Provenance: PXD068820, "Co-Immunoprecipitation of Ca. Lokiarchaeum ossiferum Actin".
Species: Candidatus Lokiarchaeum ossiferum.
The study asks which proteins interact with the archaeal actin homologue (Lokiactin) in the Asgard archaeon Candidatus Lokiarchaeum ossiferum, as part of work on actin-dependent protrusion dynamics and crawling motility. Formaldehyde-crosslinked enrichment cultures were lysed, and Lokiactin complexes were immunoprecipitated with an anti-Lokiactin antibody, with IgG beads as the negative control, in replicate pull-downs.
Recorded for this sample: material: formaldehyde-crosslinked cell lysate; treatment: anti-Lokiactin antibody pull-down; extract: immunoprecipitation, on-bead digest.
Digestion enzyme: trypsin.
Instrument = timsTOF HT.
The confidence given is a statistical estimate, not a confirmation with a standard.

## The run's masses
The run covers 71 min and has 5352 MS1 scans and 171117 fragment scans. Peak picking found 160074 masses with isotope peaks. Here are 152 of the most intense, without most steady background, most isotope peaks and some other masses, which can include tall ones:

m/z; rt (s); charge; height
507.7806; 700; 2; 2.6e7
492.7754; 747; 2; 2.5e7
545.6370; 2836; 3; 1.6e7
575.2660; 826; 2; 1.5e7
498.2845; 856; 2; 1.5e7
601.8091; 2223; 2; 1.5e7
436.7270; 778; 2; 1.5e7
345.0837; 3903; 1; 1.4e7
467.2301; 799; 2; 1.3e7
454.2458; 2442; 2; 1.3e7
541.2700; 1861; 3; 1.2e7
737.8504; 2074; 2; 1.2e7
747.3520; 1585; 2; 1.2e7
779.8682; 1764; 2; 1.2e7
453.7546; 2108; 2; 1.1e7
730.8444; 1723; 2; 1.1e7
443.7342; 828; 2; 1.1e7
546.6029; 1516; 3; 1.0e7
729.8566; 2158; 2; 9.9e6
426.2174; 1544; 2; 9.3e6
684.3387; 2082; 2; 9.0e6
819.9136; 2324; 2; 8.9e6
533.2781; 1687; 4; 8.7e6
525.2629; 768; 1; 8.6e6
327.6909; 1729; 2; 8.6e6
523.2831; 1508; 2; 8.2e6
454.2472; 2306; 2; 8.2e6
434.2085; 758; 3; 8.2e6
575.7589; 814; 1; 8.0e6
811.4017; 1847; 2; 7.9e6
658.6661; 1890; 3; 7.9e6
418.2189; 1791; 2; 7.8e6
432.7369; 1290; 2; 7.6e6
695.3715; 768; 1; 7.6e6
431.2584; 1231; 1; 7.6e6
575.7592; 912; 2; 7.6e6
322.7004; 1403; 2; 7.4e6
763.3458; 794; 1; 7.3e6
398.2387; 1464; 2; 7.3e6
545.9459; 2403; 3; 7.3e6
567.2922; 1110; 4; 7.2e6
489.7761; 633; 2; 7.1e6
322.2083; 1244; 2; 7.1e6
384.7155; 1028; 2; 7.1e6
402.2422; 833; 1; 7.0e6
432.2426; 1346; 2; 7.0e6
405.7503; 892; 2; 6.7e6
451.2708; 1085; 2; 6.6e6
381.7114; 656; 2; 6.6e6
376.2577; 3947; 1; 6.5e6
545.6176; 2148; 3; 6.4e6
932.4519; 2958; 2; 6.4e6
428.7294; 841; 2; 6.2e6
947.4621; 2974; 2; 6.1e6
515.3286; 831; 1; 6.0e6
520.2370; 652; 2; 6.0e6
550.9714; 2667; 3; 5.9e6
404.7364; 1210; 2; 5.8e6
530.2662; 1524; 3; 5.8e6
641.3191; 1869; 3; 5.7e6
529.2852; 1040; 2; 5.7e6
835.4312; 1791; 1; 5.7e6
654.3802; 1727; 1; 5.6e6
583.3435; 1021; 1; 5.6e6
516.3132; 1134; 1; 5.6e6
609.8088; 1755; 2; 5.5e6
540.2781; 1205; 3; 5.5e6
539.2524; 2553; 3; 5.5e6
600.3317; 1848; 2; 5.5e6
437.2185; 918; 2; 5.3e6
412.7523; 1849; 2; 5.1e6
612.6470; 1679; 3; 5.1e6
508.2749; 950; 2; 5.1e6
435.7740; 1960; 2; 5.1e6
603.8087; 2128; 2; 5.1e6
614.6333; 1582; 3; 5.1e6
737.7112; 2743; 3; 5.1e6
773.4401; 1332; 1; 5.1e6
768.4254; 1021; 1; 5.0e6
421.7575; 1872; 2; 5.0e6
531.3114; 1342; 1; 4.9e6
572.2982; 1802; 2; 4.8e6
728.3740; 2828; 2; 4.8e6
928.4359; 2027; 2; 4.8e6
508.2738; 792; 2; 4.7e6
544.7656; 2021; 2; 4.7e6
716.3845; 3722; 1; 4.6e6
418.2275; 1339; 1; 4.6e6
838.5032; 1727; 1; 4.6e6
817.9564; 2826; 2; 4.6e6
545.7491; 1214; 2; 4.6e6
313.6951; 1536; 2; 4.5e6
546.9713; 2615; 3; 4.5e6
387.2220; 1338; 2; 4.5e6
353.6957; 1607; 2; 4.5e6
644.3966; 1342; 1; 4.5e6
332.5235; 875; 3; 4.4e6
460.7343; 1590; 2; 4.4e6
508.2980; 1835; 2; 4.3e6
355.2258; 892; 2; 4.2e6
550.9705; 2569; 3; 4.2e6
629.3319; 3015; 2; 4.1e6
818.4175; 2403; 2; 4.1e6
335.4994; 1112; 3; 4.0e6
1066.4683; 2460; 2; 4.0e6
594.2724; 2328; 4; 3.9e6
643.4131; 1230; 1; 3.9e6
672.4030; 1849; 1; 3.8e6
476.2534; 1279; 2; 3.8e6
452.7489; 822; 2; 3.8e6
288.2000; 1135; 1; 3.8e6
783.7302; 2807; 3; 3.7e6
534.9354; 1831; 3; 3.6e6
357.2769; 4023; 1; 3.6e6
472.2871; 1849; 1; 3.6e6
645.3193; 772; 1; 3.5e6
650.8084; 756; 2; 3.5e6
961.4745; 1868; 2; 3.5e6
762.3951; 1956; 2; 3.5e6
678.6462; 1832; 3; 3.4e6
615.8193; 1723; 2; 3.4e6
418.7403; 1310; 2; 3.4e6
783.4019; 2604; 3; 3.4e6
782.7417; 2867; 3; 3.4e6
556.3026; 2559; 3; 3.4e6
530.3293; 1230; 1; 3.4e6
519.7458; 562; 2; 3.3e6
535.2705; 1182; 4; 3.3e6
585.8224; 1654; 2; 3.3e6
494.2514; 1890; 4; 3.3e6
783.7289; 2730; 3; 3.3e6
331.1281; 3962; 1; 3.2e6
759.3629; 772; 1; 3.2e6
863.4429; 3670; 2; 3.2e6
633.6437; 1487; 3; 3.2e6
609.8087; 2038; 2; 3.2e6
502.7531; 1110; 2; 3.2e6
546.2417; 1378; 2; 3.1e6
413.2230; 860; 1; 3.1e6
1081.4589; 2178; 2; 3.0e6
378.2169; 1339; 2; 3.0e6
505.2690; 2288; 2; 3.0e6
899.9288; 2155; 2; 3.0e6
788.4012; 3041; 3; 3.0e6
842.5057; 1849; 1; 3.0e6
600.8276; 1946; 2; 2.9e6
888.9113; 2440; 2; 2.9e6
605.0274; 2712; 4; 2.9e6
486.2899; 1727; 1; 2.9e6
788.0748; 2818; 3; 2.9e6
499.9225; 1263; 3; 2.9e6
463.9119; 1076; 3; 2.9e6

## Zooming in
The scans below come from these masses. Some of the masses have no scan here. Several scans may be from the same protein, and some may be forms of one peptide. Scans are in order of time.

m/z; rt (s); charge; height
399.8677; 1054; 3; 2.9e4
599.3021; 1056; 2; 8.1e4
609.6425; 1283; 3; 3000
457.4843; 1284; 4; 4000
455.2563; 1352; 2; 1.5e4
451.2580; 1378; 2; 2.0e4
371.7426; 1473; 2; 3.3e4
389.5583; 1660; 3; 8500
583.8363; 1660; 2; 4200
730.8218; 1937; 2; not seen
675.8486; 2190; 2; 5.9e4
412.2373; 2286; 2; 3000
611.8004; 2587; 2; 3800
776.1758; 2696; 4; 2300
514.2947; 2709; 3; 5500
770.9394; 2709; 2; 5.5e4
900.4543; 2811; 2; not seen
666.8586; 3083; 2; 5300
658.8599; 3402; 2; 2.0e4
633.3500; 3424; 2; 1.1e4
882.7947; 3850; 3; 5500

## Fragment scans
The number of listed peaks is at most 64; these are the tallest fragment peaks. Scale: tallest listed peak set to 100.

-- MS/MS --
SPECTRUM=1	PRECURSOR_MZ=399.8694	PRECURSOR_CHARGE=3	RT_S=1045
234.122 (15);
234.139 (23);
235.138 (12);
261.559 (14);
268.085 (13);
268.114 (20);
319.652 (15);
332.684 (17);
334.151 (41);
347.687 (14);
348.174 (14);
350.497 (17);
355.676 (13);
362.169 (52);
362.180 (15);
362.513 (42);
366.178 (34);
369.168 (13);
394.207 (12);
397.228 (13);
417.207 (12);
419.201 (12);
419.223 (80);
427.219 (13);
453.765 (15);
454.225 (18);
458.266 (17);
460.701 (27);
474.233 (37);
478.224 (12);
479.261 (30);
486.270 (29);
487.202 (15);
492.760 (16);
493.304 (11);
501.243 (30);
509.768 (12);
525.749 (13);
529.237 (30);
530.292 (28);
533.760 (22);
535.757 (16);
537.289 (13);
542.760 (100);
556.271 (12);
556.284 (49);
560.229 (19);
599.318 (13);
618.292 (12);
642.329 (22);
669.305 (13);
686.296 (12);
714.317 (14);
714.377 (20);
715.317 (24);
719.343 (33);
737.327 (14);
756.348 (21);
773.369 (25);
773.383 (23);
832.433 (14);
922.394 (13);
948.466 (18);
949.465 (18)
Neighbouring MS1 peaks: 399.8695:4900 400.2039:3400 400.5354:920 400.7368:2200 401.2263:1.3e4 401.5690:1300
Peak annotations: 419.22: y4 | 556.28: y5 | 719.34: y6 | 832.43: y7 | 474.23: y8²⁺ | 542.76: y9²⁺ | 362.18: y9³⁺ | 366.18: b3 | 479.26: b4 | 642.33: b5 | 533.76: y9-H2O²⁺ | 529.24: internal HDLY
Assignment: LHDLYHANSK
Estimated confidence: 0.99
Source protein: Serine hydroxymethyltransferase (glyA, A0ABY6HW69)

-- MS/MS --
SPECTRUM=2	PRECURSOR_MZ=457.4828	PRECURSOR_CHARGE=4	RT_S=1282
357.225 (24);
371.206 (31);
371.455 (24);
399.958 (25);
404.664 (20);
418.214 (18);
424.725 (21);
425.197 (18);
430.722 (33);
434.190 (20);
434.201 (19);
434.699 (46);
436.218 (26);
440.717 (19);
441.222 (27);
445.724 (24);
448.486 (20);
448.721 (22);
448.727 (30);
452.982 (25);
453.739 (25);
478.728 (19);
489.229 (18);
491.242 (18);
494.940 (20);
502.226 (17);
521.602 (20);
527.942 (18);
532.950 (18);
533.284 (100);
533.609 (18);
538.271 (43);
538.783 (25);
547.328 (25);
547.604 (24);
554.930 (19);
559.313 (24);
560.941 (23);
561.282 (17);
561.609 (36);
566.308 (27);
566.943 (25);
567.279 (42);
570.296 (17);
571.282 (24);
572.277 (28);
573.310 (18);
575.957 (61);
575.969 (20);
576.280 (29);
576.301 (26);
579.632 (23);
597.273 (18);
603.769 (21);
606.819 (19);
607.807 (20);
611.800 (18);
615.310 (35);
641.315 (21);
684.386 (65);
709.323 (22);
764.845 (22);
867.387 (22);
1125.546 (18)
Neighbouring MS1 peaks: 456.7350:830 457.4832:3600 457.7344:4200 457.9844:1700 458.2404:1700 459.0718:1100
Peak annotations: 547.33: y5 | 684.39: y6 | 538.27: y9²⁺ | 606.82: y10²⁺ | 371.21: y12⁴⁺ | 532.95: y13³⁺ | 399.96: y13⁴⁺ | 575.96: y14³⁺ | 502.23: b4 | 615.31: b5 | 867.39: b7 | 434.20: b7²⁺ | 572.28: b9²⁺ | 489.23: b12³⁺ | 560.94: b14³⁺ | 425.20: b7-H2O²⁺ | 1125.55: b9-H2O | 452.98: prec-H2O⁴⁺ | 371.46: y12⁴⁺ iso1
Assignment: TEDRLHDLYHANSKK
Estimated confidence: 0.99
Source protein: Serine hydroxymethyltransferase (glyA, A0ABY6HW69)

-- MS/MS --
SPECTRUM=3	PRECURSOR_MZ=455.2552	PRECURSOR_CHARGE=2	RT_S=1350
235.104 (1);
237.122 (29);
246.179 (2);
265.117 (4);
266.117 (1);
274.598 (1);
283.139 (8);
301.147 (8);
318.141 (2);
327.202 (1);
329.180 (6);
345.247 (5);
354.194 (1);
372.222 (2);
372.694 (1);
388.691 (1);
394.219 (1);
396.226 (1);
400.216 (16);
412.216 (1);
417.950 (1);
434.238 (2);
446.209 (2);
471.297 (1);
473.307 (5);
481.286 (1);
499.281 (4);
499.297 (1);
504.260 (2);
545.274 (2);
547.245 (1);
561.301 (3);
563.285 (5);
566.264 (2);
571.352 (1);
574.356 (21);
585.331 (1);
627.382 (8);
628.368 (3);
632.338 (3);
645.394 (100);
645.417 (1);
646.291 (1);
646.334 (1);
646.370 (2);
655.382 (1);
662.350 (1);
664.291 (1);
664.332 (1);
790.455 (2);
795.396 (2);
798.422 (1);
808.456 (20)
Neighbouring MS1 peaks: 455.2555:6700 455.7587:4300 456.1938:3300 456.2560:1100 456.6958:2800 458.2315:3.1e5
Peak annotations: 246.18: y2 | 345.25: y3 | 473.31: y4 | 574.36: y5 | 645.39: y6 | 808.46: y7 | 265.12: b2 | 664.33: b6 | 627.38: y6-H2O | 628.37: y6-NH3 | 790.46: y7-H2O | 396.23: y7-NH3²⁺ | 318.14: b3-H2O | 547.25: b5-H2O | 237.12: a2 | 327.20: internal QVV | 329.18: internal TQV | 400.22: internal ATQV
Assignment: TYATQVVK
Estimated confidence: 0.99
Source protein: Serine hydroxymethyltransferase (glyA, A0ABY6HW69)

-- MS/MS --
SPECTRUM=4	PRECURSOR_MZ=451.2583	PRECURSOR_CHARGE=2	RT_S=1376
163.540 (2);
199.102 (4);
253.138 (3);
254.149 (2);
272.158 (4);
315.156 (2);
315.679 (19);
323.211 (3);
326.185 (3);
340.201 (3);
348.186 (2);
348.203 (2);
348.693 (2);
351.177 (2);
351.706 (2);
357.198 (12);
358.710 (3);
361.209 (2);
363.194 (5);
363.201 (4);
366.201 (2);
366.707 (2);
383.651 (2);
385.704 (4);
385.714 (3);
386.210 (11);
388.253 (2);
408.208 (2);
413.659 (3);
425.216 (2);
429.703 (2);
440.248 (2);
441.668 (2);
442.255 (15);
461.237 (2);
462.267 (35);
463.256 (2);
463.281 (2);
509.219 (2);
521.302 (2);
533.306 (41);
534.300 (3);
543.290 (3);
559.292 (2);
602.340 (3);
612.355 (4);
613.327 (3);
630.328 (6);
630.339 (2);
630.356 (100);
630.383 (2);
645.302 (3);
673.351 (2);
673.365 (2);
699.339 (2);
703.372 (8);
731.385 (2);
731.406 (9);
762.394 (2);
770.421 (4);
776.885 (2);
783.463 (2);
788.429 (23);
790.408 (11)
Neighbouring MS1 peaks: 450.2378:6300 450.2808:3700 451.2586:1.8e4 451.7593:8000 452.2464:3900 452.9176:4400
Peak annotations: 363.20: y3 | 462.27: y4 | 533.31: y5 | 630.36: y6 | 315.68: y6²⁺ | 731.41: y7 | 366.20: y7²⁺ | 788.43: y8 | 272.16: b3 | 440.25: b5 | 612.36: y6-H2O | 613.33: y6-NH3 | 357.20: y7-H2O²⁺ | 770.42: y8-H2O | 385.71: y8-H2O²⁺ | 386.21: y8-NH3²⁺ | 254.15: b3-H2O | 521.30: b6-H2O | 442.26: prec-H2O²⁺
Assignment: LGTPAVTSR
Estimated confidence: 0.99
Source protein: Serine hydroxymethyltransferase (glyA, A0ABY6HW69)

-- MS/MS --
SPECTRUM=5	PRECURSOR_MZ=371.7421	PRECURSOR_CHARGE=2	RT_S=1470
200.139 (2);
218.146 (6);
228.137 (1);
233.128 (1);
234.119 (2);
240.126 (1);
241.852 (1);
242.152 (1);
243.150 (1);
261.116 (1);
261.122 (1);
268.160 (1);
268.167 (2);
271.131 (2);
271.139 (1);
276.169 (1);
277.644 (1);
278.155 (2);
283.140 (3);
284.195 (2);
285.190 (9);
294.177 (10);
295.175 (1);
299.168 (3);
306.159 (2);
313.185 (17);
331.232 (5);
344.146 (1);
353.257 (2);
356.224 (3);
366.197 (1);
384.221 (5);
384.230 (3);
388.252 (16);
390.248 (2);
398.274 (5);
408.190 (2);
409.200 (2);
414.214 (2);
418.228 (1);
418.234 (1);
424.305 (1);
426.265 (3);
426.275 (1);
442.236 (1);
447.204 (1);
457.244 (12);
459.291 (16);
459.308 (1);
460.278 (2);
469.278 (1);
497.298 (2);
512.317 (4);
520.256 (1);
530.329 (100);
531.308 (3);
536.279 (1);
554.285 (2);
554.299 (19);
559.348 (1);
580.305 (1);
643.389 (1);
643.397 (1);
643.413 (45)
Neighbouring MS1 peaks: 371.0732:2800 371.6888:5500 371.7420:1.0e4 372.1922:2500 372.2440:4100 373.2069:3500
Peak annotations: 218.15: y2 | 331.23: y3 | 388.25: y4 | 459.29: y5 | 530.33: y6 | 643.41: y7 | 284.20: b3 | 200.14: y2-H2O | 313.19: internal IAAG
Assignment: VIAAGIAK
Estimated confidence: 0.99
Source protein: Serine hydroxymethyltransferase (glyA, A0ABY6HW69)

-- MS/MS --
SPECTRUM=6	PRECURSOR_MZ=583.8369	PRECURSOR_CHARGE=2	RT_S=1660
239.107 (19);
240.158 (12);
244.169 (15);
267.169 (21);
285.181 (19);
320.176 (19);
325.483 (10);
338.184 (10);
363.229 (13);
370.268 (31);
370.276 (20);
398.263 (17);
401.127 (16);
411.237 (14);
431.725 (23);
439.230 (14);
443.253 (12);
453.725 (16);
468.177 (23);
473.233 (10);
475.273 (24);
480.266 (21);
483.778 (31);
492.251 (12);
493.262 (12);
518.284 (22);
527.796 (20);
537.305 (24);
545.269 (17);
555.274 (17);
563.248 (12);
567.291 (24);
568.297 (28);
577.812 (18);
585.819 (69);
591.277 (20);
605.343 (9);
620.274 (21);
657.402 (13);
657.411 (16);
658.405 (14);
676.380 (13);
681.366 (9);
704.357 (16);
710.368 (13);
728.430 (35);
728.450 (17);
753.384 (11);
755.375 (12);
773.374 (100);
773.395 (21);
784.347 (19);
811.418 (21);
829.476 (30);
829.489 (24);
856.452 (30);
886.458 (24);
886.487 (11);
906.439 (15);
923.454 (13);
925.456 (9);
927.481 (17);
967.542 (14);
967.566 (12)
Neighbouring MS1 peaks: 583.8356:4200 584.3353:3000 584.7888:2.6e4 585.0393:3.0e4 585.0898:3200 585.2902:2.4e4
Peak annotations: 657.40: y6 | 728.45: y7 | 829.49: y8 | 483.78: y9²⁺ | 338.18: b3 | 439.23: b4 | 518.28: y10-H2O²⁺ | 320.18: b3-H2O | 492.25: b5-H2O | 605.34: b6-H2O | 676.38: b7-H2O | 431.73: b9-NH3²⁺ | 411.24: a4
Assignment: ISHTALANAIR
Estimated confidence: 0.90
Source protein: Large ribosomal subunit protein eL34 (rpl34e, A0ABY6HPX8)

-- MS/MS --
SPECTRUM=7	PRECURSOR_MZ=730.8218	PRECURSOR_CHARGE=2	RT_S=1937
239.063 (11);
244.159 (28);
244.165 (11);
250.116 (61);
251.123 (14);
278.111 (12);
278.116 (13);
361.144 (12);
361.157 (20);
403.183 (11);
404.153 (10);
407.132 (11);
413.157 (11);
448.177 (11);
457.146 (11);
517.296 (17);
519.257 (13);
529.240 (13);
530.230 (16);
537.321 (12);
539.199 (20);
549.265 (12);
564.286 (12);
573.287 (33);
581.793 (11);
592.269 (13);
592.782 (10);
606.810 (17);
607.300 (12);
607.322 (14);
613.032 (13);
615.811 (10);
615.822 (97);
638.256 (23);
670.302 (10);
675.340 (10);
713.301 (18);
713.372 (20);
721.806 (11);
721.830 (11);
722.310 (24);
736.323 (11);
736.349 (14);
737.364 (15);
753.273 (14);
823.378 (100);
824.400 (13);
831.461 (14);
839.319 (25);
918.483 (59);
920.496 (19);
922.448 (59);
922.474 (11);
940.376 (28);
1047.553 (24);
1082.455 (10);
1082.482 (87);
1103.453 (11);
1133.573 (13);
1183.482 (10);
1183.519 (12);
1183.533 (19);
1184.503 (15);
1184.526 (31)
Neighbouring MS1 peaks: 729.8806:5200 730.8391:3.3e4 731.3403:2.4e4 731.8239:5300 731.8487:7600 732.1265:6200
Peak annotations: 244.17: y2 | 573.29: y5 | 736.35: y6 | 823.38: y7 | 922.45: y8 | 1082.48: y9 | 1183.53: y10 | 592.27: y10²⁺ | 278.12: b2 | 539.20: b4 | 638.26: b5 | 403.18: y7-H2O²⁺ | 361.16: b3-H2O | 250.12: a2 | 721.81: prec-H2O²⁺ | 722.31: prec-NH3²⁺
Assignment: NYTC(cam)VSYDVDPK
Estimated confidence: 0.99
Source protein: Serine hydroxymethyltransferase (glyA, A0ABY6HW69)
Likely also present: DDPSQSTNVLGEAK, charge 2, m/z 730.84; its peaks: 517.30: y5 | 831.46: y8 | 918.48: y9 | 1133.57: y11

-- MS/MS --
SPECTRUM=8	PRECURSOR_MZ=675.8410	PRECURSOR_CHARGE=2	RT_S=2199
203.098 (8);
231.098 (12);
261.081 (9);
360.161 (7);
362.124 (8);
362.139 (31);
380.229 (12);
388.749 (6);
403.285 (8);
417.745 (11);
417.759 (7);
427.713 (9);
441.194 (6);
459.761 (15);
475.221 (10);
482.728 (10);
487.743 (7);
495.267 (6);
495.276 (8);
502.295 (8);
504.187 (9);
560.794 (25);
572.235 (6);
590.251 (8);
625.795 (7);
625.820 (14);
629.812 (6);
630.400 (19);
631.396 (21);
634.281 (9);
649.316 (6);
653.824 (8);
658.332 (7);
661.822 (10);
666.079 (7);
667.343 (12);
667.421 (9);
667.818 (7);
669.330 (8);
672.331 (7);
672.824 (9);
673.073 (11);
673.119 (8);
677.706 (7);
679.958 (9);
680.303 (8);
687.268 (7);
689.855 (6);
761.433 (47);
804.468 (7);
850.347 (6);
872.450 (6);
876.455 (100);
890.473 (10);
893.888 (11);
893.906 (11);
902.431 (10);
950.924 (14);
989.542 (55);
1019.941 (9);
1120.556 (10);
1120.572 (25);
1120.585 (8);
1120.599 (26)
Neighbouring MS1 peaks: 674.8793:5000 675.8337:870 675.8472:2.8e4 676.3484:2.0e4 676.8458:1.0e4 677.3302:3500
Peak annotations: 630.40: y5 | 761.43: y6 | 876.46: y7 | 989.54: y8 | 495.28: y8²⁺ | 1120.59: y9 | 560.79: y9²⁺ | 231.10: b2 | 362.14: b3 | 475.22: b4 | 590.25: b5 | 572.24: b5-H2O | 360.16: internal MLD
Assignment: TEMLDMEVVRK
Estimated confidence: 0.99
Source protein: Serine hydroxymethyltransferase (glyA, A0ABY6HW69)

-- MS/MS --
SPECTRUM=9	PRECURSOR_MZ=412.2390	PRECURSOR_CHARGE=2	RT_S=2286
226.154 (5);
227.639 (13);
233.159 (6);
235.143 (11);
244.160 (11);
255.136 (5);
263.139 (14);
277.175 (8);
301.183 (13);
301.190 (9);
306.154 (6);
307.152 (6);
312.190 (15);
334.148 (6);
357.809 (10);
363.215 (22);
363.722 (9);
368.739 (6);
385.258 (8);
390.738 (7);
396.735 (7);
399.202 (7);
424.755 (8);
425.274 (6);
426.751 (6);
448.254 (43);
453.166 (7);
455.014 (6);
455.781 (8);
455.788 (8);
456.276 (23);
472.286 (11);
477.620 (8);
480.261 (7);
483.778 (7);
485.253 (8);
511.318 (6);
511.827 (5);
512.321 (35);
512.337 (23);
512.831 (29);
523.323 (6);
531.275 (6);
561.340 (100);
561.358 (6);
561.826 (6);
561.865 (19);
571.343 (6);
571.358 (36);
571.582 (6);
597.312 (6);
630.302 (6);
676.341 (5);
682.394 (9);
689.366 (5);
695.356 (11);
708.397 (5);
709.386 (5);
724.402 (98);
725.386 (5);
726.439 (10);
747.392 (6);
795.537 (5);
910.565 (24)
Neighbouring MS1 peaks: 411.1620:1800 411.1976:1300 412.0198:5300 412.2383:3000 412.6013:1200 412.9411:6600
Peak annotations: 301.19: y3 | 448.25: y4 | 561.34: y5 | 724.40: y6 | 263.14: b2 | 226.15: y2-H2O | 235.14: a2
Assignment: VYIFGPK
Estimated confidence: 0.90
Source protein: Phosphoglucosamine mutase (NEF87_000719, A0ABY6HPE6)

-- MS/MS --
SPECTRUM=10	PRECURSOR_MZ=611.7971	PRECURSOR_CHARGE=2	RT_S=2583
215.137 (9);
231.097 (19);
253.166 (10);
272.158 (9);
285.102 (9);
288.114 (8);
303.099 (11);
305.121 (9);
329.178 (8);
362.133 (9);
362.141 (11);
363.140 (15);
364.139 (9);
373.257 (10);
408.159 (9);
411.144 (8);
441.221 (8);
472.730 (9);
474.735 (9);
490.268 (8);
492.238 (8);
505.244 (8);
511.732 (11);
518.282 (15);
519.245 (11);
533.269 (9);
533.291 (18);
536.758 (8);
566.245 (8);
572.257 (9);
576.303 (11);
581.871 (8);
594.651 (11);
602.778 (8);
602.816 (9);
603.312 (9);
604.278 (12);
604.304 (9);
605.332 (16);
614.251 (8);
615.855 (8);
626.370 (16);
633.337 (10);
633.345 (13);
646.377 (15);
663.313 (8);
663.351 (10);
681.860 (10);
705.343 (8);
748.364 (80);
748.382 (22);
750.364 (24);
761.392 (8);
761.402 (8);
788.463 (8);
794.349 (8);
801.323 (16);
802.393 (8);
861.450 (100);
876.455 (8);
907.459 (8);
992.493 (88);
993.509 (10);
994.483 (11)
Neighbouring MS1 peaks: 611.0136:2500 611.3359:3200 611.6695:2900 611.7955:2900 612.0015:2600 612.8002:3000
Against scan 8, this peptide measures about 128.09 Da lighter. The peaks in common include that scan's b2 and b3. Shifted by that mass: scan 8's y6 to 633.34 (y5 here), y7 to 748.36 (y6 here), y8 to 861.45 (y7 here), y9 to 992.49 (y8 here).
Peak annotations: 373.26: y3 | 633.34: y5 | 748.36: y6 | 861.45: y7 | 992.49: y8 | 231.10: b2 | 362.14: b3
Assignment: TEMLDMEVVR
Estimated confidence: 0.99
Source protein: Serine hydroxymethyltransferase (glyA, A0ABY6HW69)

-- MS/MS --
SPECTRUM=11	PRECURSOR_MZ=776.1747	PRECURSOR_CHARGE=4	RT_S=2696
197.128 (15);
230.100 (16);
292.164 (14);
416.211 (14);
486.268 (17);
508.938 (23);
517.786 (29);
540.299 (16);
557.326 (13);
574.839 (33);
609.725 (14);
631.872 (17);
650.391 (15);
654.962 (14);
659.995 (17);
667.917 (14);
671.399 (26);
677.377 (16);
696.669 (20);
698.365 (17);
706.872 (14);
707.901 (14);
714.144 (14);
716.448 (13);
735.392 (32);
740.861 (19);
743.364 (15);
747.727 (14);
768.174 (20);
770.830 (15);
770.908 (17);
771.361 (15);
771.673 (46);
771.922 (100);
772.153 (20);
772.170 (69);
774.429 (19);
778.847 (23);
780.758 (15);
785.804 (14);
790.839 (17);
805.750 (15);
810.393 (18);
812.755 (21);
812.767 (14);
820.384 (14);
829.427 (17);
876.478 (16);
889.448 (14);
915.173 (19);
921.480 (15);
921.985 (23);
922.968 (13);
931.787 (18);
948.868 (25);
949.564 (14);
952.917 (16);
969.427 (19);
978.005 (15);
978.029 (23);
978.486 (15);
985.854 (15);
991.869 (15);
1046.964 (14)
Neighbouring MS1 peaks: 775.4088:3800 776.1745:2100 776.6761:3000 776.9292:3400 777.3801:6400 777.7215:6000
Peak annotations: 650.39: y6 | 770.91: y14²⁺ | 921.48: y17²⁺ | 978.03: y18²⁺ | 774.43: y22³⁺ | 948.87: y27³⁺ | 991.87: y28³⁺ | 517.79: b10²⁺ | 985.85: b28³⁺ | 671.40: b13-H2O²⁺ | 771.67: prec-H2O⁴⁺ | 771.92: prec-NH3⁴⁺ | 772.17: prec-NH3⁴⁺ iso1 | 921.99: y17²⁺ iso1
Assignment: QEIGKPQPGVLLVSDDRPSANHLVGLYAK
Estimated confidence: 0.90
Source protein: Phosphoglucosamine mutase (NEF87_000719, A0ABY6HPE6)

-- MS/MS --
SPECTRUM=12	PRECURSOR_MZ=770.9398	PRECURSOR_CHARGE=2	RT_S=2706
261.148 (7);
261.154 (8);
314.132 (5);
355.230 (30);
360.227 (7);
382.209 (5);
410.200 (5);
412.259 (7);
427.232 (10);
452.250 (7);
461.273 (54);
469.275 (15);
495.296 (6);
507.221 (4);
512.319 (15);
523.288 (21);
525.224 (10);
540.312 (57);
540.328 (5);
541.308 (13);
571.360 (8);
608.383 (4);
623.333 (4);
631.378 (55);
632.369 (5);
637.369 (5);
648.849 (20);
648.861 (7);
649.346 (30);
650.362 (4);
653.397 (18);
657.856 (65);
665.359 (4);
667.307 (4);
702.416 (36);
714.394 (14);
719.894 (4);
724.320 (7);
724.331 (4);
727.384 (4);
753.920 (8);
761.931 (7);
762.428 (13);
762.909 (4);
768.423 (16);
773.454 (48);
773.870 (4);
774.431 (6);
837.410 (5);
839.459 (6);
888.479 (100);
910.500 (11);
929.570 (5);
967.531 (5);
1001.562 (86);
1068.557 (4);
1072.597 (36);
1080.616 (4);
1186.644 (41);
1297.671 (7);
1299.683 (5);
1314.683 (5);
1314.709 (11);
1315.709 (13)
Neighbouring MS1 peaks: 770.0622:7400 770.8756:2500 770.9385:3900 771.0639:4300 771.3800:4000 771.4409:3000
Peak annotations: 261.15: y2 | 360.23: y3 | 461.27: y4 | 631.38: y6 | 702.42: y7 | 773.45: y8 | 888.48: y9 | 1001.56: y10 | 1072.60: y11 | 1186.64: y12 | 1314.71: y13 | 657.86: y13²⁺ | 714.39: y14²⁺ | 355.23: b3 | 469.28: b4 | 540.31: b5 | 653.40: b6 | 768.42: b7 | 839.46: b8 | 910.50: b9 | 967.53: b10 | 1080.62: b11 | 1297.67: y13-NH3 | 648.85: y13-H2O²⁺ | 649.35: y13-NH3²⁺ | 452.25: b4-NH3 | 523.29: b5-NH3 | 512.32: a5 | 761.93: prec-H2O²⁺ | 762.43: prec-NH3²⁺ | 427.23: internal IQNA | 1315.71: y13 iso1
Assignment: LIQNALDAAGITVNK
Estimated confidence: 0.99
Source protein: Serine hydroxymethyltransferase (glyA, A0ABY6HW69)

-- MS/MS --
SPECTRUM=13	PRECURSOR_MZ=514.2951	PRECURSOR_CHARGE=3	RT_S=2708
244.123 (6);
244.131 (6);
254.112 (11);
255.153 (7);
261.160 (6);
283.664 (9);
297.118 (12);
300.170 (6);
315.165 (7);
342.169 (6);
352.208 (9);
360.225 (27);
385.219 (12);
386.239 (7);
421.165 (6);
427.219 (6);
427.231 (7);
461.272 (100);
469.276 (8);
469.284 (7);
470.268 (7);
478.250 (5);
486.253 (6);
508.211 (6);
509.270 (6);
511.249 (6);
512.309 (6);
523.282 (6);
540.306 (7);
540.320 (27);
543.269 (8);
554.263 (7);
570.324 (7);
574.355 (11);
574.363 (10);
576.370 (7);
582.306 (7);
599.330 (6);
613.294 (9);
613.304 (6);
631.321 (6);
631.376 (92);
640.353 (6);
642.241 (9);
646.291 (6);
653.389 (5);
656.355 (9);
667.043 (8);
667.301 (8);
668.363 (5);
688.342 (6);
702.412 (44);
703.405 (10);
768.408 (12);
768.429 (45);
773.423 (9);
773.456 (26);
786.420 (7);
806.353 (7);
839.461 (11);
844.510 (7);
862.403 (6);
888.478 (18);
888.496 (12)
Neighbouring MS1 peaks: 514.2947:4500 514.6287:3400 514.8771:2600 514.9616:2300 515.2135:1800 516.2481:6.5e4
The same neutral mass as scan 12, at another charge and at about the same time. Shared peaks include scan 12's b8, y2, y3, y4, y6, y7, y8 and y9.
Peak annotations: 261.16: y2 | 360.23: y3 | 461.27: y4 | 574.36: y5 | 631.38: y6 | 702.41: y7 | 773.46: y8 | 888.48: y9 | 469.28: b4 | 540.32: b5 | 653.39: b6 | 768.43: b7 | 839.46: b8 | 244.13: y2-NH3 | 523.28: b5-NH3 | 315.17: internal TVN | 427.23: internal IQNA
Assignment: LIQNALDAAGITVNK
Estimated confidence: 0.99
Source protein: Serine hydroxymethyltransferase (glyA, A0ABY6HW69)

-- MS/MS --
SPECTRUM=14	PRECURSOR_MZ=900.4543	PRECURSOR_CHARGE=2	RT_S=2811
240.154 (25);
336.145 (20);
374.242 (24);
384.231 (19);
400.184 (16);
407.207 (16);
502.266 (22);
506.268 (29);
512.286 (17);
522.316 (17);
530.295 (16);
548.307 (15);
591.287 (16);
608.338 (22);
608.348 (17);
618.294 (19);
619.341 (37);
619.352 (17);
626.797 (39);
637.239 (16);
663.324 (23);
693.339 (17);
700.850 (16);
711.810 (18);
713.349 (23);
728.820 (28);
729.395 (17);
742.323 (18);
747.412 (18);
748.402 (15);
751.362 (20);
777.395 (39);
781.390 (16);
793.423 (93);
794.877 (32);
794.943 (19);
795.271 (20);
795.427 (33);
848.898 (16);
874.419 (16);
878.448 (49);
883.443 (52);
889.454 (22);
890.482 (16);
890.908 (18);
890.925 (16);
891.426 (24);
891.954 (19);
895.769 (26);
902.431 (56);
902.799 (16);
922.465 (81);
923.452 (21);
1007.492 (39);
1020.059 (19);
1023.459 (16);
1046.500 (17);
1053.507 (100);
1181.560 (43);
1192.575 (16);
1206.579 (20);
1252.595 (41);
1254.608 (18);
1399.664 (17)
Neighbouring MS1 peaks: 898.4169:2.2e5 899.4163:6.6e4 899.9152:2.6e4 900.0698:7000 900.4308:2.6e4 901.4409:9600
Peak annotations: 374.24: y3 | 608.34: y5 | 793.42: y7 | 922.47: y8 | 1053.51: y9 | 1181.56: y10 | 591.29: y10²⁺ | 1252.60: y11 | 626.80: y11²⁺ | 1399.66: y12 | 548.31: b5 | 619.34: b6 | 747.41: b7 | 878.45: b8 | 1007.49: b9 | 1192.58: b11 | 618.29: y11-NH3²⁺ | 530.30: b5-H2O | 729.40: b7-H2O | 1046.50: b10-H2O | 891.95: prec-NH3²⁺
Assignment: IVSTFAQMEGQSFQVK
Estimated confidence: 0.99
Source protein: Phosphoglucosamine mutase (NEF87_000719, A0ABY6HPE6)

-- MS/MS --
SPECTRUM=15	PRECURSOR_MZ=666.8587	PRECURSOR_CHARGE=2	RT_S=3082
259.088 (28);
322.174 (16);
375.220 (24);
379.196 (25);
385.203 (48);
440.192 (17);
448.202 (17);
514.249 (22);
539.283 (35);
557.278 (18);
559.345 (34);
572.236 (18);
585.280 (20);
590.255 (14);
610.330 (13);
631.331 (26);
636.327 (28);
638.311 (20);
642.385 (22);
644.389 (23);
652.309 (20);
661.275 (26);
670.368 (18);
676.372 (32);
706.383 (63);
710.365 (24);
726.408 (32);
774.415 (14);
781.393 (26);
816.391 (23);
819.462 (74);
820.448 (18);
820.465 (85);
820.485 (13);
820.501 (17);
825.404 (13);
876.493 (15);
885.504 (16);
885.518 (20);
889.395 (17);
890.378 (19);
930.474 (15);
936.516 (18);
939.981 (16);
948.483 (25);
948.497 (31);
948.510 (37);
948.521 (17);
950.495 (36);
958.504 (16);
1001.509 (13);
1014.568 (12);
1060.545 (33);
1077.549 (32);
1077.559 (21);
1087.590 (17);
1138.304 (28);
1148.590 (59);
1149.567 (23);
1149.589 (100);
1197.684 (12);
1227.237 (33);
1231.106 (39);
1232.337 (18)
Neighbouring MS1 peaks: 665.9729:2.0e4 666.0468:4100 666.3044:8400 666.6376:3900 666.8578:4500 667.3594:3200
Peak annotations: 375.22: y3 | 559.35: y5 | 706.38: y6 | 819.46: y7 | 948.51: y8 | 1077.55: y9 | 539.28: y9²⁺ | 1148.59: y10 | 631.33: y11²⁺ | 385.20: b4 | 514.25: b5 | 958.50: b9 | 642.39: y6-CH4SO
Assignment: ALAEELM(ox)ALDIK
Estimated confidence: 0.99
Source protein: Serine hydroxymethyltransferase (glyA, A0ABY6HW69)

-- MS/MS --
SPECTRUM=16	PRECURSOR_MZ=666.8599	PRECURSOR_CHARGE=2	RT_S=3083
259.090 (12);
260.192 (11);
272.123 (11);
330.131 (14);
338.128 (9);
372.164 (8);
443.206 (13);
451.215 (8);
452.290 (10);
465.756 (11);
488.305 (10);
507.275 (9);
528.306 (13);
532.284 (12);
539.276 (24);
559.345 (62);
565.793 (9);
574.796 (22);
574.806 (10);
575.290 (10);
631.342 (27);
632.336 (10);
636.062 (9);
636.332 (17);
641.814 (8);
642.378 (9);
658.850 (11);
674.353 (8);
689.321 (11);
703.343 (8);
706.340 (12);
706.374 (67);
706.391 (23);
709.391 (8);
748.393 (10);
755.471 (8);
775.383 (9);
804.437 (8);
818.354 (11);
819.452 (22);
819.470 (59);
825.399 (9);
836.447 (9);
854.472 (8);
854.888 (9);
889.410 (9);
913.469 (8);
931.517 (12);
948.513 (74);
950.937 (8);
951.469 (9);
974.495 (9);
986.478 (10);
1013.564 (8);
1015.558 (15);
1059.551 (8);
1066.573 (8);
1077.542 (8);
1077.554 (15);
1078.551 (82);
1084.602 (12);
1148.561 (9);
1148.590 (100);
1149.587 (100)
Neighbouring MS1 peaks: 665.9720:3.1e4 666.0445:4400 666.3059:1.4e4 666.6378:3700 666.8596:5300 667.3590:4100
The same precursor as scan 15 and at about the same time. The peaks in common include scan 15's y5, y6, y7, y8, y9, y9²⁺, y10 and y11²⁺.
Peak annotations: 260.19: y2 | 488.31: y4 | 559.35: y5 | 706.37: y6 | 819.47: y7 | 948.51: y8 | 1077.55: y9 | 539.28: y9²⁺ | 1148.59: y10 | 574.80: y10²⁺ | 631.34: y11²⁺ | 642.38: y6-CH4SO | 755.47: y7-CH4SO | 465.76: y8-H2O²⁺ | 1059.55: y9-H2O | 565.79: y10-H2O²⁺ | 330.13: internal AEE | 1149.59: y10 iso1
Assignment: ALAEELM(ox)ALDIK
Estimated confidence: 0.99
Source protein: Serine hydroxymethyltransferase (glyA, A0ABY6HW69)

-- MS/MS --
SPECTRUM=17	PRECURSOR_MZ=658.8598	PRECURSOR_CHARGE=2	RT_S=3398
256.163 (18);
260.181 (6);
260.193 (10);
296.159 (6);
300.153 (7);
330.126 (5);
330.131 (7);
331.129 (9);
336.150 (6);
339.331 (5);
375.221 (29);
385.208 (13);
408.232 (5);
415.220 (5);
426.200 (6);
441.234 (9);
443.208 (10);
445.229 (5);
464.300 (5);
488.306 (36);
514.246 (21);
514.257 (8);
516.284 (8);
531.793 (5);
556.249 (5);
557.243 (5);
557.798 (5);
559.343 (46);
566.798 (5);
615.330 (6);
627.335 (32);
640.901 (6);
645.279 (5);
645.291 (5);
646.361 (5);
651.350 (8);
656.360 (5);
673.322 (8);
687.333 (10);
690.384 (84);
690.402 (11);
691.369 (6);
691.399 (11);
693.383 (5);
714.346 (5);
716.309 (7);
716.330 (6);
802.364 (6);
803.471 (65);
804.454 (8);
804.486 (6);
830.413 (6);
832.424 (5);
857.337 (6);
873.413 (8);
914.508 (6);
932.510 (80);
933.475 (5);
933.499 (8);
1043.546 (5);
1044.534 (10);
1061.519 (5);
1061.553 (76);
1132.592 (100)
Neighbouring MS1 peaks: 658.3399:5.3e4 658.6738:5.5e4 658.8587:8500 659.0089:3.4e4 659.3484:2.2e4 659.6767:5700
Against scan 15, this peptide measures about 16.00 Da lighter. Recurring here: that scan's b4, b5, y3 and y5. Shifted by that mass: scan 15's y6 to 690.38, y7 to 803.47, y8 to 932.51, y9 to 1061.55, y10 to 1132.59.
Peak annotations: 260.19: y2 | 375.22: y3 | 488.31: y4 | 559.34: y5 | 690.38: y6 | 803.47: y7 | 932.51: y8 | 1061.55: y9 | 1132.59: y10 | 566.80: y10²⁺ | 256.16: b3 | 385.21: b4 | 514.25: b5 | 627.34: b6 | 914.51: y8-H2O | 1043.55: y9-H2O | 1044.53: y9-NH3 | 557.80: y10-H2O²⁺ | 300.15: internal ALD | 330.13: internal AEE
Assignment: ALAEELMALDIK
Estimated confidence: 0.99
Source protein: Serine hydroxymethyltransferase (glyA, A0ABY6HW69)

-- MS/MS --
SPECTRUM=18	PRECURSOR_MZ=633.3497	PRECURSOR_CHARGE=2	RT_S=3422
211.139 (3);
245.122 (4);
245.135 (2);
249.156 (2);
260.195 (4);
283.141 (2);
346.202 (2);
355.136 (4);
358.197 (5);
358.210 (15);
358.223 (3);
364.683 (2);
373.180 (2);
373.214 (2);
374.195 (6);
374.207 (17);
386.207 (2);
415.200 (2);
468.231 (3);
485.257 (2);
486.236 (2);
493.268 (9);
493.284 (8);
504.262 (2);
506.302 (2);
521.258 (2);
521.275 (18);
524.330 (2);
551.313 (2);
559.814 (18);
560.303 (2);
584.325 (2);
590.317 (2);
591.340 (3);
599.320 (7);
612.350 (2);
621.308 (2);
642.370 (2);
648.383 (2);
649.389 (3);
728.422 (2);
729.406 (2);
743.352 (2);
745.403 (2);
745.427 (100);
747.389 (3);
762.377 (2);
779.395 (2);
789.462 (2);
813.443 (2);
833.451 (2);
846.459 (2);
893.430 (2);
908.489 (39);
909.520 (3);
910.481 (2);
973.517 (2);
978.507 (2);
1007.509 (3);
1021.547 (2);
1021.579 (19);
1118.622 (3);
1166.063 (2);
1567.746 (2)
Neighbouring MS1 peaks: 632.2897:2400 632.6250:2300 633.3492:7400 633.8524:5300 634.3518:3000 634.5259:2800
Peak annotations: 260.20: y2 | 648.38: y6 | 745.43: y7 | 373.21: y7²⁺ | 908.49: y8 | 1021.58: y9 | 1118.62: y10 | 559.81: y10²⁺ | 358.21: b3 | 521.28: b4 | 893.43: b8 | 551.31: y10-NH3²⁺ | 493.28: a4 | 374.21: internal PLY | 486.24: internal PGMSI | 599.32: internal PGMSIL
Assignment: FPLYPGMSILK
Estimated confidence: 0.99
Source protein: Serine hydroxymethyltransferase (glyA, A0ABY6HW69)

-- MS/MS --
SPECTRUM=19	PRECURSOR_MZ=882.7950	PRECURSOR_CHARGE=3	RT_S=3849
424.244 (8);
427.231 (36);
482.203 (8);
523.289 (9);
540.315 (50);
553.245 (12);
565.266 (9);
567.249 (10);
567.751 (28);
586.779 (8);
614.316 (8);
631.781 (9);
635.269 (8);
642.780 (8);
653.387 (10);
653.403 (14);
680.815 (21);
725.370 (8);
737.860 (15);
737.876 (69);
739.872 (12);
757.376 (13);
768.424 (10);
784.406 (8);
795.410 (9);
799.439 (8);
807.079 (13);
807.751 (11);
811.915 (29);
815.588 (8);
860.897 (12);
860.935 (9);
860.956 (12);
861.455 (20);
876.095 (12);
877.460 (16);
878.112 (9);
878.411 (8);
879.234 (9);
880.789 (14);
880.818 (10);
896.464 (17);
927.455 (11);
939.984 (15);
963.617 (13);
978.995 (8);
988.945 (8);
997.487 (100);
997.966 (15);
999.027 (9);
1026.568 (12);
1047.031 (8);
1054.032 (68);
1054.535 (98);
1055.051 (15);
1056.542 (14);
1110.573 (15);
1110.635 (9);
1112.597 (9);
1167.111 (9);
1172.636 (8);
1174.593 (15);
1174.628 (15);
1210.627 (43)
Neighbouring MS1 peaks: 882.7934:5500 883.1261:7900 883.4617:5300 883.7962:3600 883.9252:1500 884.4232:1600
Peak annotations: 737.88: y15²⁺ | 860.94: y17²⁺ | 896.46: y18²⁺ | 939.98: y19²⁺ | 997.49: y20²⁺ | 1054.03: y21²⁺ | 1110.57: y22²⁺ | 1174.59: y23²⁺ | 427.23: b4 | 540.32: b5 | 653.40: b6 | 768.42: b7 | 1172.64: b11 | 523.29: b5-NH3 | 1054.54: y21²⁺ iso1
Assignment: NLAQLIDSAVFPGLQGGPHDNVNAAK
Estimated confidence: 0.90
Source protein: Serine hydroxymethyltransferase (glyA, A0ABY6HW69)

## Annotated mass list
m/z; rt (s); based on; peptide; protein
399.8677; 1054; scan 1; LHDLYHANSK; glyA
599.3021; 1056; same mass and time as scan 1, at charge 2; LHDLYHANSK; glyA
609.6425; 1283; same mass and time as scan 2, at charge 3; TEDRLHDLYHANSKK; glyA
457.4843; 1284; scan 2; TEDRLHDLYHANSKK; glyA
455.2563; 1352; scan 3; TYATQVVK; glyA
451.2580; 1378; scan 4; LGTPAVTSR; glyA
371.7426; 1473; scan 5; VIAAGIAK; glyA
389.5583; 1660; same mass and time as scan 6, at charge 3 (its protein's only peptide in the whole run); ISHTALANAIR; rpl34e (rests on one peptide)
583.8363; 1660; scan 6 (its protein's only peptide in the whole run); ISHTALANAIR; rpl34e (rests on one peptide)
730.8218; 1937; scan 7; NYTC(cam)VSYDVDPK; glyA
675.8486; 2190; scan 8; TEMLDMEVVRK; glyA
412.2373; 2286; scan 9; VYIFGPK; Phosphoglucosamine mutase (A0ABY6HPE6)
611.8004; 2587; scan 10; TEMLDMEVVR; glyA
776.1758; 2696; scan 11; QEIGKPQPGVLLVSDDRPSANHLVGLYAK; Phosphoglucosamine mutase (A0ABY6HPE6)
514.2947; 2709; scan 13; LIQNALDAAGITVNK; glyA
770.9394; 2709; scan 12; LIQNALDAAGITVNK; glyA
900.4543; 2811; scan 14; IVSTFAQMEGQSFQVK; Phosphoglucosamine mutase (A0ABY6HPE6)
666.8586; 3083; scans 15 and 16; ALAEELM(ox)ALDIK; glyA
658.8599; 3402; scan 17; ALAEELMALDIK; glyA
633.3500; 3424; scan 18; FPLYPGMSILK; glyA
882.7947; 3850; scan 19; NLAQLIDSAVFPGLQGGPHDNVNAAK; glyA

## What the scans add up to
- Scans 1, 2, 3, 4, 5, 7, 8, 10, 12, 13, 15, 16, 17, 18 and 19: 12 peptides of Serine hydroxymethyltransferase (glyA, A0ABY6HW69). These scans cover residues 138-160, 243-283, 297-304, 308-319, 345-359, 377-385, 394-401 and 426-436 of its 436 residues.
- Scans 9, 11 and 14: 3 peptides of Phosphoglucosamine mutase (NEF87_000719, A0ABY6HPE6). These scans cover residues 77-105, 502-517 and 558-564 of its 582 residues.